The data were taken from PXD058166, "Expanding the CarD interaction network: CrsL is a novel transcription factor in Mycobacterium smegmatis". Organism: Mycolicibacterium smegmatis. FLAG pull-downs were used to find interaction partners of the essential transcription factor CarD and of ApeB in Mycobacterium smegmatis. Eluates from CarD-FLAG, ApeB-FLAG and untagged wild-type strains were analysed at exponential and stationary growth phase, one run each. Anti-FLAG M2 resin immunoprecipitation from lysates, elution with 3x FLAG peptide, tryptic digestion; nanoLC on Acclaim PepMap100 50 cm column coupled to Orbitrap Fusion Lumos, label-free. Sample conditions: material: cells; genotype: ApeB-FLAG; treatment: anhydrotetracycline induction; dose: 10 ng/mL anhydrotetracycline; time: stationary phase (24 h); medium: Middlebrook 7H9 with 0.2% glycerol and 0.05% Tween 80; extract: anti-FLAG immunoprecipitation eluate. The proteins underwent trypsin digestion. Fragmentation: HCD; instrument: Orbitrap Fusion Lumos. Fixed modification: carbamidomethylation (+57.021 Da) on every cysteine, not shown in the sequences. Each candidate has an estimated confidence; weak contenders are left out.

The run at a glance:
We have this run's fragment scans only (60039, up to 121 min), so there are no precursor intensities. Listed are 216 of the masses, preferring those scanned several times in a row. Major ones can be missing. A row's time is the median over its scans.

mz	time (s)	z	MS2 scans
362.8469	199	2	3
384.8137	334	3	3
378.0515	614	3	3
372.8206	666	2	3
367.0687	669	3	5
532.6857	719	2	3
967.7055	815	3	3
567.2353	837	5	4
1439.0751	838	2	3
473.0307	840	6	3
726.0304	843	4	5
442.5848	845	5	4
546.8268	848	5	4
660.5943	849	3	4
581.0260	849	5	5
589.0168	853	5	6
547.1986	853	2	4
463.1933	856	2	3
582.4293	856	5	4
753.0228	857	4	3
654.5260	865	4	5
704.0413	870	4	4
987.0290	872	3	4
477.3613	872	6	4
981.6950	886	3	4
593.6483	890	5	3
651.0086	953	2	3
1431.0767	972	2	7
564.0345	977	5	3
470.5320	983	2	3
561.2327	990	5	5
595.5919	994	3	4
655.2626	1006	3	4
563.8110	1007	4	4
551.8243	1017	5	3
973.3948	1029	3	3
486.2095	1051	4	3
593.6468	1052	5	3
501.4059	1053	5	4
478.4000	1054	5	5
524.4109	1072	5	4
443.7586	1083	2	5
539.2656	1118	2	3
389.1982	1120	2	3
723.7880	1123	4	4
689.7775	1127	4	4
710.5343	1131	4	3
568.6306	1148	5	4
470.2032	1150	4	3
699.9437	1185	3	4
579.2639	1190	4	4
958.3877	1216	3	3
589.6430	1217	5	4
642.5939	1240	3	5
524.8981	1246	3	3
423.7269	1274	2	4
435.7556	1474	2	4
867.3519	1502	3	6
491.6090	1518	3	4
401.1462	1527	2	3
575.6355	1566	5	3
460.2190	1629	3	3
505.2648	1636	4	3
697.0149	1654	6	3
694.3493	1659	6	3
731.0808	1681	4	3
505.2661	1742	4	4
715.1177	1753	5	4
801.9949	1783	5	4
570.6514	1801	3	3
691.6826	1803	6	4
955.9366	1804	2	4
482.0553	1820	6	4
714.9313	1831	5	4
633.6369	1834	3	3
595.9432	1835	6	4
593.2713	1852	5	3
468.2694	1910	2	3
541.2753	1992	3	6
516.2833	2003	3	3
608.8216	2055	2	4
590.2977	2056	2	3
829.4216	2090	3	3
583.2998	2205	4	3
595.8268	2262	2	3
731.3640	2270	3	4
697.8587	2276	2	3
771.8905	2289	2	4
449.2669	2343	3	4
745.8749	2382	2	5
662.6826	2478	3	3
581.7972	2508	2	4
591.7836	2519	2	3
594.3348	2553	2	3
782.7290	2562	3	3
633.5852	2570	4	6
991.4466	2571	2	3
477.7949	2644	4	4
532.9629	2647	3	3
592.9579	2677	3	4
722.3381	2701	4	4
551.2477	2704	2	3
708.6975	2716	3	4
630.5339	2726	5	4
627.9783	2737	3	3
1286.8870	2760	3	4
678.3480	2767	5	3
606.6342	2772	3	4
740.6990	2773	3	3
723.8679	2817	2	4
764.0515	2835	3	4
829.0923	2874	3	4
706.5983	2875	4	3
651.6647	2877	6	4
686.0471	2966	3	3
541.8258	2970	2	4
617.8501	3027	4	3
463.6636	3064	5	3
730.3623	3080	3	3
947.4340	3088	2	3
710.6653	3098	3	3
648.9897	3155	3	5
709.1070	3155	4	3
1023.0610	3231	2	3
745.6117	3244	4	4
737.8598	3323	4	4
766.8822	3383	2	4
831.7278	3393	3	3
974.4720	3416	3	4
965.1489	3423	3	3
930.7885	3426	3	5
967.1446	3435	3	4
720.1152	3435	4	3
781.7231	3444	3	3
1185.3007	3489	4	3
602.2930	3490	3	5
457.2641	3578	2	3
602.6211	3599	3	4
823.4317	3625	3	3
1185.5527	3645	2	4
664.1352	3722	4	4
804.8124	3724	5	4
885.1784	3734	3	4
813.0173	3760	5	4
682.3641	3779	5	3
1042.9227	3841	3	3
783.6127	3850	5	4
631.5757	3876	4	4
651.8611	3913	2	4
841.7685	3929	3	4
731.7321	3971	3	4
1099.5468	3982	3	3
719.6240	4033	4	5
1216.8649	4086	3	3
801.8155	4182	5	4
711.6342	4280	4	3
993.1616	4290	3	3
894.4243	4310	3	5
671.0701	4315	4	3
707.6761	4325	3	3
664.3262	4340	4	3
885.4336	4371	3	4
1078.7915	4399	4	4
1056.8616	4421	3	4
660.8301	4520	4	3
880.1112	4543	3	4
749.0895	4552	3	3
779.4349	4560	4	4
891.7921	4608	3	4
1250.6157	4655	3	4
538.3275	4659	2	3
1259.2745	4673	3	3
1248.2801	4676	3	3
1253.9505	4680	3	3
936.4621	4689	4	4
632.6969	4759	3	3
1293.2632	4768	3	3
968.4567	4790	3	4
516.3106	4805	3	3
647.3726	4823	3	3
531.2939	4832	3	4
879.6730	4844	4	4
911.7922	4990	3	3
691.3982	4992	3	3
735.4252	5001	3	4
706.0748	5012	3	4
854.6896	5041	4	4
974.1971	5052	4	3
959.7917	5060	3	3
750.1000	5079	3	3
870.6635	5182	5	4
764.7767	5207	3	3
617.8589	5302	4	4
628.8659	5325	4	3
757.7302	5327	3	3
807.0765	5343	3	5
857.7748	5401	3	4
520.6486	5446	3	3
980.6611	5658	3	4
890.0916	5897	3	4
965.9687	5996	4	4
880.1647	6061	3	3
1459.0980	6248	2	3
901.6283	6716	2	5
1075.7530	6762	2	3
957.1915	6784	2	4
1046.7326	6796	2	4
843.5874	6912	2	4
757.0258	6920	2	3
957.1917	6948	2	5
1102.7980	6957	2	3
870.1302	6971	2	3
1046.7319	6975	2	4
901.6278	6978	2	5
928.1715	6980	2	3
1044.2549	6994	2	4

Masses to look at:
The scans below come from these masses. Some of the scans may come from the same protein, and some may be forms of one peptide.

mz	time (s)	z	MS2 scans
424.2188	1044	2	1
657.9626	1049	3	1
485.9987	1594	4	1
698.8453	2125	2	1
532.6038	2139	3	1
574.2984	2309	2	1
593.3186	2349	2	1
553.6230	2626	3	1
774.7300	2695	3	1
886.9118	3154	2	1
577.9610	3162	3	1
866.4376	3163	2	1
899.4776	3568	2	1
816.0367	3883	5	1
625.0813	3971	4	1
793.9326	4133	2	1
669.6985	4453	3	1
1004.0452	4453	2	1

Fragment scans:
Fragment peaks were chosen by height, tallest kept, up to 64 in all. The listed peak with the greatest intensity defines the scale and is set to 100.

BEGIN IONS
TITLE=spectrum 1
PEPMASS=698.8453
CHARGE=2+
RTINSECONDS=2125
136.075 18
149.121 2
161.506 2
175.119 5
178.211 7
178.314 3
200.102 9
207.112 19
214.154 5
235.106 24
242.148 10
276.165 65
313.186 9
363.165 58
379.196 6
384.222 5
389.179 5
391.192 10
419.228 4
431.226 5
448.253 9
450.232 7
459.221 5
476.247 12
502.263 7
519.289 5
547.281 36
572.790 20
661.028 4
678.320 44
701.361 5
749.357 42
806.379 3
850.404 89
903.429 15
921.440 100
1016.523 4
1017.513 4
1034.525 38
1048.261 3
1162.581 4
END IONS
Explained peaks: {"y9": 921.440, "b8": 850.404, "y2": 276.165, "b3": 363.165, "y6": 678.320, "y7": 749.357, "y10": 1034.525, "b5": 547.281, "b2": 235.106, "y11-H2O++": 572.790, "a2": 207.112, "imm Y": 136.075, "y9-H2O": 903.429, "b4": 476.247, "internal QL": 242.148, "y3": 391.192, "internal AQ": 200.102, "internal AQL": 313.186, "a4": 448.253, "internal AQLA": 384.222, "internal QL-CO": 214.154, "a5": 519.289, "y1": 175.119, "b4-NH3": 459.221, "b7-H2O": 701.361, "y11": 1162.581, "y10-H2O": 1016.523}
Sequences that fit:
- YAQLATAMGVDTR	firm

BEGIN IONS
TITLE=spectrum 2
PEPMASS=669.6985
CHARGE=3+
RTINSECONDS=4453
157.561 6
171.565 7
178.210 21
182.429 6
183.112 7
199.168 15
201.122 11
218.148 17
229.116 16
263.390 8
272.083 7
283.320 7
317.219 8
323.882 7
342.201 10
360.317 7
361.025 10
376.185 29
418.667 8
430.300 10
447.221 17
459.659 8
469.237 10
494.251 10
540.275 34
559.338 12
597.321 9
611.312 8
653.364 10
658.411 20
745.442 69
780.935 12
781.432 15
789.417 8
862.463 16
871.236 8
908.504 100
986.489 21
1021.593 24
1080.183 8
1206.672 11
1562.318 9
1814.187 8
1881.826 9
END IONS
Explained peaks: {"y8": 908.504, "y7": 745.442, "internal PSLGNA": 540.275, "b3": 376.185, "y9": 1021.593, "b10": 986.489, "y6": 658.411, "b4": 447.221, "y2": 218.148, "b2": 229.116, "y15++ isotope": 781.432, "y15++": 780.935, "y5": 559.338, "y11": 1206.672, "a2": 201.122, "y4": 430.300, "internal PSLGN": 469.237, "internal VEL": 342.201, "y3": 317.219}
Sequences that fit:
- LDFAPSLGNALYSVELVAK	firm

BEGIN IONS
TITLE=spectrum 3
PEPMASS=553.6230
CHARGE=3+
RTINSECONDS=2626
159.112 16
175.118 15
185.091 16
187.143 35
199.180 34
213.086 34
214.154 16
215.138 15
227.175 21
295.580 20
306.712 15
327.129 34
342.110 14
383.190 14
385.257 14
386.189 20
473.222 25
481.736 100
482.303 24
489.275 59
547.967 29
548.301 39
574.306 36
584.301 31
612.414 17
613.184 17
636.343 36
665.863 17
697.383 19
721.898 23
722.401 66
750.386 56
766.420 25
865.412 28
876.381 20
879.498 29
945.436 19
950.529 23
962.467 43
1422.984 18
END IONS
Explained peaks: {"y8++": 481.736, "y4": 489.275, "y6": 750.386, "y8": 962.467, "y5": 636.343, "internal PDN": 327.129, "b6": 584.301, "y7": 865.412, "y8-NH3++": 473.222, "b7": 697.383, "y8-NH3": 945.436, "y1": 175.118, "internal GIPD": 383.190}
Sequences that fit:
- LAQDVGIPDNFSQVR	firm

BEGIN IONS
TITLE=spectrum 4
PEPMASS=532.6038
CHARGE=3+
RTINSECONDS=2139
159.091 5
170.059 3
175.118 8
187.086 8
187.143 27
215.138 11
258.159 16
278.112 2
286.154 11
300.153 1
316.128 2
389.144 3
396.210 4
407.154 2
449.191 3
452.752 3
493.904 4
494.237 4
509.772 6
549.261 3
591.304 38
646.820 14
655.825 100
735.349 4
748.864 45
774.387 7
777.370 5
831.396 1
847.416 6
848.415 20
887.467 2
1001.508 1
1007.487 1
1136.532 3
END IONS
Explained peaks: {"y10++": 655.825, "y11++": 748.864, "y9++": 591.304, "a2": 258.159, "b10++": 646.820, "b2": 286.154, "y1": 175.118, "y6-NH3": 774.387, "y8++": 509.772, "imm W": 159.091, "y6++": 396.210, "y7++": 452.752, "internal EYN-H2O": 389.144, "internal EYN": 407.154, "internal WE": 316.128, "internal YN": 278.112, "y7-NH3": 887.467, "y8-NH3": 1001.508}
Sequences that fit:
- VWEYNLPARYER	firm

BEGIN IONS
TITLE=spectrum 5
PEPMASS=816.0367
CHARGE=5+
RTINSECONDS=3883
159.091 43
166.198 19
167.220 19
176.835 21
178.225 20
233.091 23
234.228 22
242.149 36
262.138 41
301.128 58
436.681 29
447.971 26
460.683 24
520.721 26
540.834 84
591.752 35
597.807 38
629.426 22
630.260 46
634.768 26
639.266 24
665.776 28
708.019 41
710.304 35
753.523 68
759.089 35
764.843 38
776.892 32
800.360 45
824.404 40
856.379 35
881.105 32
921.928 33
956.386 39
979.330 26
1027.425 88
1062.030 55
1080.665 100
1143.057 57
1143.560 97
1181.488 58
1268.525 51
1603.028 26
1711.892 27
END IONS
Explained peaks: {"y10": 1080.665, "b19++ isotope": 1143.560, "y10++": 540.834, "y7": 753.523, "b2": 301.128, "b19++": 1143.057, "imm W": 159.091, "b18+++": 708.019, "b20+++": 824.404, "b10++": 597.807, "b22+++": 881.105}
Sequences that fit:
- YHPKEEPSLIQIDSERAQYWLGVGAQPTEPVLALLK	tentative

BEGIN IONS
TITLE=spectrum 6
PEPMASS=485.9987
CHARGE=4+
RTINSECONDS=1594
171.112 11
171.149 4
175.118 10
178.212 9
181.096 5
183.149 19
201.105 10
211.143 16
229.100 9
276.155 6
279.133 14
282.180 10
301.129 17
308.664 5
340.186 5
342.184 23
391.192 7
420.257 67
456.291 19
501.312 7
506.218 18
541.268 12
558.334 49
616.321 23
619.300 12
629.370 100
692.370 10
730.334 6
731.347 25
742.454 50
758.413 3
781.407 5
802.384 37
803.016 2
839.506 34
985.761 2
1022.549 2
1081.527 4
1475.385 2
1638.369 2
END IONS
Explained peaks: {"y4": 506.218, "b2": 301.129, "b9++": 541.268, "y5": 619.300, "y1": 175.118, "y3": 391.192, "y6-NH3": 730.334, "b9": 1081.527}
Sequences that fit:
- YHPKEEPSLIQIDSER	good
Looks chimeric with: MPIAGGAVVR (2+, m/z 485.78): b2 229.100, b3 342.184, y5 501.312, y6 558.334, y7 629.370, y8 742.454, y9 839.506

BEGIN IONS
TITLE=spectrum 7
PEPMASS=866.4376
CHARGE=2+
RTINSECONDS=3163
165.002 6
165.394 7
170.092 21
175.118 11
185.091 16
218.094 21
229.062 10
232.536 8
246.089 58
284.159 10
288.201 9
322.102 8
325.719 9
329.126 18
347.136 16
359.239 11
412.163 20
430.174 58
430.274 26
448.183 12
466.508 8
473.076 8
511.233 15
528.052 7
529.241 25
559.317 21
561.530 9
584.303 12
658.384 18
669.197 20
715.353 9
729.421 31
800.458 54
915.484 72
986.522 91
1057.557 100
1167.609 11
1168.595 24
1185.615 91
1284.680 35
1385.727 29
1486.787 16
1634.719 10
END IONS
Explained peaks: {"y11": 1057.557, "y12": 1185.615, "y10": 986.522, "y9": 915.484, "b4-H2O": 430.174, "b2": 246.089, "y8": 800.458, "y13": 1284.680, "y7": 729.421, "y14": 1385.727, "y4": 430.274, "b5-H2O": 529.241, "y12-NH3": 1168.595, "a2": 218.094, "y5": 559.317, "y6": 658.384, "b3-H2O": 329.126, "b3": 347.136, "y15": 1486.787, "b4": 448.183, "y12-H2O++": 584.303, "y3": 359.239, "y1": 175.118, "y12-H2O": 1167.609, "b2-NH3": 229.062, "y2": 288.201}
Sequences that fit:
- NMTTVQAADAAVEAAIR	firm

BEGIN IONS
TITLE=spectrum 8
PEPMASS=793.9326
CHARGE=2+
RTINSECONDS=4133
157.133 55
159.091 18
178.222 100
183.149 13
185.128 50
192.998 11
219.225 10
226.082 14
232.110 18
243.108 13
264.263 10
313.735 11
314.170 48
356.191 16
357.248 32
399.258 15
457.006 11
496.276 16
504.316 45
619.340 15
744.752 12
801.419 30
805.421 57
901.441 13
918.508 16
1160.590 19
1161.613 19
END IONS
Explained peaks: {"y6": 805.421, "a2": 157.133, "b2": 185.128, "b3": 314.170, "y4": 504.316, "y3": 357.248, "imm W": 159.091, "internal LNQ": 356.191, "y7": 918.508, "y5": 619.340, "internal NQ": 243.108}
Sequences that fit:
- AIELNQIWDFPIK	firm

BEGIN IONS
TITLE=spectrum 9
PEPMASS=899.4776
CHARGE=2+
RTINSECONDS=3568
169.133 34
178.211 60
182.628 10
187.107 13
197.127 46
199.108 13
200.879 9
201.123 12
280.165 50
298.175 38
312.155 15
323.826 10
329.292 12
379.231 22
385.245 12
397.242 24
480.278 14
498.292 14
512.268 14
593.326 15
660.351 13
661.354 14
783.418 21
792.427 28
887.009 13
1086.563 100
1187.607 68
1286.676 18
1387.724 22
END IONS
Explained peaks: {"y10": 1086.563, "y11": 1187.607, "internal PVT-H2O": 280.165, "internal VP": 197.127, "internal PVT": 298.175, "internal VP-CO": 169.133, "y15++": 792.427, "internal VPVT": 397.242, "y13": 1387.724, "y15-H2O++": 783.418, "y12": 1286.676, "b6-H2O": 593.326, "b3": 312.155, "internal PVTVT": 498.292, "b5": 512.268, "y6": 660.351, "a2": 187.107, "internal TP": 199.108, "y2-NH3": 201.123}
Sequences that fit:
- DVPVTVTPLTDIEEAAK	good

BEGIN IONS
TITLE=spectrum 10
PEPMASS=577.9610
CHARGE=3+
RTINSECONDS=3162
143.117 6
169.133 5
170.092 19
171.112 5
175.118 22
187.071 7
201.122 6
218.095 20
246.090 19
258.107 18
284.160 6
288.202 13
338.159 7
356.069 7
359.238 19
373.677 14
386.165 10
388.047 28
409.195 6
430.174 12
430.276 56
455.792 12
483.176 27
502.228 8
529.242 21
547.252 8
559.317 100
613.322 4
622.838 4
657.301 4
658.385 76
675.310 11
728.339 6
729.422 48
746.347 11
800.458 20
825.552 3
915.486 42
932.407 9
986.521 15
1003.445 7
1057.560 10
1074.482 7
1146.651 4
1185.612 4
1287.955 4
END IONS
Same neutral mass as scan 7, at another charge and at about the same time. Recurring here: that scan's y5, y6, y7, y8, y9, y10, y11 and y12.
Explained peaks: {"y5": 559.317, "y6": 658.385, "y4": 430.276, "y7": 729.422, "y9": 915.486, "y1": 175.118, "b5-H2O": 529.242, "a2": 218.095, "y8": 800.458, "y3": 359.238, "b2": 246.090, "internal AAD": 258.107, "y10": 986.521, "y2": 288.202, "b4-H2O": 430.174, "b7": 746.347, "b6": 675.310, "y11": 1057.560, "internal QAAD": 386.165, "b9": 932.407, "b5": 547.252, "b11": 1074.482, "b10": 1003.445, "internal AD": 187.071, "internal TV": 201.122, "b7-H2O": 728.339, "internal AV-CO": 143.117, "internal AV": 171.112, "y12": 1185.612, "b6-H2O": 657.301}
Sequences that fit:
- NMTTVQAADAAVEAAIR	firm

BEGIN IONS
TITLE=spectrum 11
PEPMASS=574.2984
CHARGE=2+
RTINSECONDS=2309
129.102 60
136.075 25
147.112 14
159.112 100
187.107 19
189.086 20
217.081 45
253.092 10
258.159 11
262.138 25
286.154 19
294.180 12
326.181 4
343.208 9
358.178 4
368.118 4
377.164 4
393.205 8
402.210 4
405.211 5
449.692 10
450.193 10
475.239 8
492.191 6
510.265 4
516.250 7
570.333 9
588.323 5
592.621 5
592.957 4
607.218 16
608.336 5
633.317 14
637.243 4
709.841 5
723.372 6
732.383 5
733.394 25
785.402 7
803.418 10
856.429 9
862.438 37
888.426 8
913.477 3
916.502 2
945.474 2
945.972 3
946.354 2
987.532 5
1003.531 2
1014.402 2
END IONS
Explained peaks: {"y7": 862.438, "imm Y": 136.075, "y6": 733.394, "b2": 286.154, "a2": 258.159, "y3": 343.208, "y5": 570.333, "y8-NH3++": 516.250, "y3-NH3": 326.181}
Sequences that fit:
- VWEYNLPAR	firm

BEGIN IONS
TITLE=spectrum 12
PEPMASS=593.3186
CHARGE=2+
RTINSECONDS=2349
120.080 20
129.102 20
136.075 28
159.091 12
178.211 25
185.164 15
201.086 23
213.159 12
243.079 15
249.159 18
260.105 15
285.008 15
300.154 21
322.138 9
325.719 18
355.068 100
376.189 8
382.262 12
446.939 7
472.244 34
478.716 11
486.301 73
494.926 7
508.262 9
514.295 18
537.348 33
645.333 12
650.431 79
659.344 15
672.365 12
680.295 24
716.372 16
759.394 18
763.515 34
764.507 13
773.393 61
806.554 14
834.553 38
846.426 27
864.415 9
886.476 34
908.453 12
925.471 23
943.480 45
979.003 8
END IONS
Explained peaks: {"y7": 773.393, "y8": 886.476, "b2": 201.086, "b3": 300.154, "y4": 514.295, "y6": 716.372, "y5": 645.333}
Sequences that fit:
- EAVLGAMPIER	firm

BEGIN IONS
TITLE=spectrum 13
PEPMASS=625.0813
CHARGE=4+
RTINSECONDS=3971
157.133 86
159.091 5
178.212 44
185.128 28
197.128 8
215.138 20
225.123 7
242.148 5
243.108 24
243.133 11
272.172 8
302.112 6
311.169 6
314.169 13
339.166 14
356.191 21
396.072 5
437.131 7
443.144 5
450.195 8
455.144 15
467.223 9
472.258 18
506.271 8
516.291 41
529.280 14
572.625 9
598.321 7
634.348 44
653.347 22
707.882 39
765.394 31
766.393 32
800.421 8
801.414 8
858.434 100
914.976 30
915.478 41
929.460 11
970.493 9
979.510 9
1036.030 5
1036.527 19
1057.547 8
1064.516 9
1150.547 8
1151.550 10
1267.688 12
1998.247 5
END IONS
Relative to scan 8, this peptide measures about 910.45 Da heavier. Recurring here: that scan's b2 and b3. Moved by the same mass: scan 8's y3 to 1267.688 (y10 here).
Explained peaks: {"y13++": 858.434, "a2": 157.133, "y10++": 634.348, "y14++ isotope": 915.478, "y4": 516.291, "y11++": 707.882, "y12++": 765.394, "y14++": 914.976, "b2": 185.128, "internal NQ": 243.108, "y5": 653.347, "internal LNQ": 356.191, "internal IE-CO": 215.138, "y11+++": 472.258, "y8++": 529.280, "b3": 314.169, "y10": 1267.688, "y7": 929.460, "internal IE": 243.133, "y13+++": 572.625, "y15-NH3++": 970.493, "y6": 800.421, "y2": 272.172, "y8": 1057.547, "internal IE-H2O": 225.123, "internal WD": 302.112, "internal QI": 242.148, "imm W": 159.091, "y16++": 1036.030}
Sequences that fit:
- AIELNQIWDFPIKEFHPFPR	firm

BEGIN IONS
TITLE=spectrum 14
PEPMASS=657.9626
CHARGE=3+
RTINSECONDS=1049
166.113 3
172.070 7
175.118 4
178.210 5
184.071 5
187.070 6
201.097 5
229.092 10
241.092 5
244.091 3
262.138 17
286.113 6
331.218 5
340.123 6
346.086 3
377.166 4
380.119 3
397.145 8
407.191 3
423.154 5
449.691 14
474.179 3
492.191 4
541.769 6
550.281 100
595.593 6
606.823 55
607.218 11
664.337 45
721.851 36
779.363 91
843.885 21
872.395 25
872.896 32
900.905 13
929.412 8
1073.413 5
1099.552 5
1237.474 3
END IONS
Explained peaks: {"y11++": 550.281, "y15++": 779.363, "y12++": 606.823, "y13++": 664.337, "y14++": 721.851, "y17++ isotope": 872.896, "y17++": 872.395, "y16++": 843.885, "y18++": 900.905, "b4": 229.092, "b6-H2O": 397.145, "y19++": 929.412, "b3": 172.070, "internal GE": 187.070, "b5": 286.113, "y11-NH3++": 541.769, "a4": 201.097, "y2": 331.218, "y11": 1099.552, "y1": 175.118, "internal DDD": 346.086, "internal GGE": 244.091, "y2++": 166.113}
Sequences that fit:
- GGGGGEDDDLPGASAAGQERR	firm

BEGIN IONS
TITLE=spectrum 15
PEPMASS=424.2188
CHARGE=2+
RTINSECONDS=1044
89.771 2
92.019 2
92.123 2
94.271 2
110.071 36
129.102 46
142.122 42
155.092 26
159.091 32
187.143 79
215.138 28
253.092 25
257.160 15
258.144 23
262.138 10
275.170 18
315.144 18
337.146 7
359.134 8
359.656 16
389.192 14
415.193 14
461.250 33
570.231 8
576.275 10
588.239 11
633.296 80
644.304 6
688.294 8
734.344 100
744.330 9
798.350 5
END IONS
Explained peaks: {"y6": 734.344, "y5": 633.296, "a2": 187.143, "y1-H2O": 129.102, "y3": 461.250, "imm W": 159.091, "b2": 215.138, "y2-NH3": 258.144, "internal WQ": 315.144, "y2": 275.170, "y2-H2O": 257.160, "y4": 576.275, "internal GDW": 359.134}
Sequences that fit:
- ITGDWQK	firm

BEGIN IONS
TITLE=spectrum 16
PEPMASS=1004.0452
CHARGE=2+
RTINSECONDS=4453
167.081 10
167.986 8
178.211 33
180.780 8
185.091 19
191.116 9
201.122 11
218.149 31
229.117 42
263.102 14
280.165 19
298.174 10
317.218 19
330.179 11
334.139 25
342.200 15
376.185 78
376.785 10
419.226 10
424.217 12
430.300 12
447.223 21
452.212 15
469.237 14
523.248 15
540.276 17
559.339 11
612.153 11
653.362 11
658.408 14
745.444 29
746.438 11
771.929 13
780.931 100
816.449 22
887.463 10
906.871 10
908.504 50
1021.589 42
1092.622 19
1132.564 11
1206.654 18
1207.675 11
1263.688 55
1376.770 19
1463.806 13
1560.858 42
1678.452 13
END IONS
Same neutral mass as scan 2, at another charge and at about the same time. The peaks in common include that scan's y3, y4, y5, y6, y7, y8, y9 and y15++.
Explained peaks: {"y15++": 780.931, "b3": 376.185, "y12": 1263.688, "y8": 908.504, "b2": 229.117, "y15": 1560.858, "y9": 1021.589, "y2": 218.149, "y7": 745.444, "internal DFA": 334.139, "y16++": 816.449, "b4": 447.223, "y3": 317.218, "y10": 1092.622, "internal PSL-H2O": 280.165, "y13": 1376.770, "internal PS": 185.091, "internal PSLGNA": 540.276, "internal VEL": 342.200, "internal PSLGN": 469.237, "y6": 658.408, "internal DF": 263.102, "y15-H2O++": 771.929, "y14": 1463.806, "y4": 430.300, "a2": 201.122, "y5": 559.339, "internal PS-H2O": 167.081, "a4": 419.226, "internal PSL": 298.174}
Sequences that fit:
- LDFAPSLGNALYSVELVAK	firm

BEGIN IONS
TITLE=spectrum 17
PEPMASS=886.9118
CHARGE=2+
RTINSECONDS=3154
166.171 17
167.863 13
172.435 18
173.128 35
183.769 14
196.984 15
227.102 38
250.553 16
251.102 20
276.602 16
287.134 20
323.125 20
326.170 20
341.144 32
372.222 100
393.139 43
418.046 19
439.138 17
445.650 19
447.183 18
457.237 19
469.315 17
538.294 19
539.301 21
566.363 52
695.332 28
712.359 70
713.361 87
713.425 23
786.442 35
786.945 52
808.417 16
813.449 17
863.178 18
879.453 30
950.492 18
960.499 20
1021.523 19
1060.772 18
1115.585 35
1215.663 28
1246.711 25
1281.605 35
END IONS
Explained peaks: {"b3": 393.139, "y11": 1281.605, "y7": 879.453, "y5": 695.332, "a2": 251.102, "y9": 1021.523, "y8": 950.492, "y6": 808.417}
Sequences that fit:
- DYNVMEAAALYQQEK	firm

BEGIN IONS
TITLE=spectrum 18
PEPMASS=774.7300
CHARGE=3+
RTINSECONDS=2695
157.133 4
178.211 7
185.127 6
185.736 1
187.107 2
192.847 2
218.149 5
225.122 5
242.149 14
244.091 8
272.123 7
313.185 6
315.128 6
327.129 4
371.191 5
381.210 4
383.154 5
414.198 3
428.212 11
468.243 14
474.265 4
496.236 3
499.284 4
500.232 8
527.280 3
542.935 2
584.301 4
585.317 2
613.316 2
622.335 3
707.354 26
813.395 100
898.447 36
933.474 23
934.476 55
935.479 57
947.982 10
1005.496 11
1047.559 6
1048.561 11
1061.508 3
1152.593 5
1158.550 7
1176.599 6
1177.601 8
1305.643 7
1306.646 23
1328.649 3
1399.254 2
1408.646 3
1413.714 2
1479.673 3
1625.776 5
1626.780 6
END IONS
Compared with scan 3, the neutral mass is about 663.32 Da heavier. The peaks in common include scan 3's b6. Shifted by that mass, divided by the ion's charge: that scan's y4 to 1152.593 (y10 here), y6 to 1413.714 (y12 here), y8 to 1625.776 (y14 here), y8++ to 813.395 (y14++ here).
Explained peaks: {"y14++": 813.395, "y16++": 898.447, "y12++": 707.354, "y4": 468.243, "y18++": 1005.496, "b4": 428.212, "y17++": 947.982, "internal QD": 244.091, "internal DVG": 272.123, "y9-H2O": 1047.559, "internal AQD": 315.128, "b3": 313.185, "y14 isotope": 1626.780, "b2": 185.127, "y14": 1625.776, "y2": 218.149, "y10": 1152.593, "a2": 157.133, "a5": 499.284, "internal PDN": 327.129, "b6": 584.301, "y3": 381.210, "internal AQDV": 414.198, "b5": 527.280, "y12": 1413.714}
Sequences that fit:
- LAQDVGIPDNFSQVRVDSYAK	firm

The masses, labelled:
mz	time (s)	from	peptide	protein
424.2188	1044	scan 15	ITGDWQK	rpsP
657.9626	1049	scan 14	GGGGGEDDDLPGASAAGQERR	pup
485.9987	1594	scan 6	YHPKEEPSLIQIDSER	rpsP
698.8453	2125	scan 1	YAQLATAMGVDTR	Methanol:N,N-dimethyl-4-nitrosoaniline oxidoreductase (I7GAD7)
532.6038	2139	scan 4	VWEYNLPARYER	Methanol:N,N-dimethyl-4-nitrosoaniline oxidoreductase (I7GAD7)
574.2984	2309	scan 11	VWEYNLPAR	Methanol:N,N-dimethyl-4-nitrosoaniline oxidoreductase (I7GAD7)
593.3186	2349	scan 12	EAVLGAMPIER	mgtE
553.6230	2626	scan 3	LAQDVGIPDNFSQVR	Methanol:N,N-dimethyl-4-nitrosoaniline oxidoreductase (I7GAD7)
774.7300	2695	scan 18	LAQDVGIPDNFSQVRVDSYAK	Methanol:N,N-dimethyl-4-nitrosoaniline oxidoreductase (I7GAD7)
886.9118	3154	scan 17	DYNVMEAAALYQQEK	Methanol:N,N-dimethyl-4-nitrosoaniline oxidoreductase (I7GAD7)
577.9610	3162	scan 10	NMTTVQAADAAVEAAIR	Methanol:N,N-dimethyl-4-nitrosoaniline oxidoreductase (I7GAD7)
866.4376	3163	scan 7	NMTTVQAADAAVEAAIR	Methanol:N,N-dimethyl-4-nitrosoaniline oxidoreductase (I7GAD7)
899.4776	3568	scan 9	DVPVTVTPLTDIEEAAK	mgtE
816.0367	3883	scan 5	YHPKEEPSLIQIDSERAQYWLGVGAQPTEPVLALLK (uncertain)	rpsP, if the peptide is right
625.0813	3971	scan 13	AIELNQIWDFPIKEFHPFPR	Methanol:N,N-dimethyl-4-nitrosoaniline oxidoreductase (I7GAD7)
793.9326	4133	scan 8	AIELNQIWDFPIK	Methanol:N,N-dimethyl-4-nitrosoaniline oxidoreductase (I7GAD7)
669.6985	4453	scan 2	LDFAPSLGNALYSVELVAK	Methanol:N,N-dimethyl-4-nitrosoaniline oxidoreductase (I7GAD7)
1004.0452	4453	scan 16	LDFAPSLGNALYSVELVAK	Methanol:N,N-dimethyl-4-nitrosoaniline oxidoreductase (I7GAD7)

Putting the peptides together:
- Scans 1, 2, 3, 4, 7, 8, 10, 11, 13, 16, 17 and 18: 10 peptides of Methanol:N,N-dimethyl-4-nitrosoaniline oxidoreductase (MSMEI_6081, I7GAD7). These scans cover residues 2-21, 83-97, 221-239 and 302-364 of its 423 residues.
- Scans 6 and 15: 2 peptides of Small ribosomal subunit protein bS16 (rpsP, A0QV37). These scans cover residues 40-55 and 76-82 of its 156 residues. Scan 5 may belong here too.
- Scans 9 and 12: 2 peptides of Magnesium transporter MgtE (mgtE, A0R5Q0). These scans cover residues 108-118 and 206-222 of its 456 residues.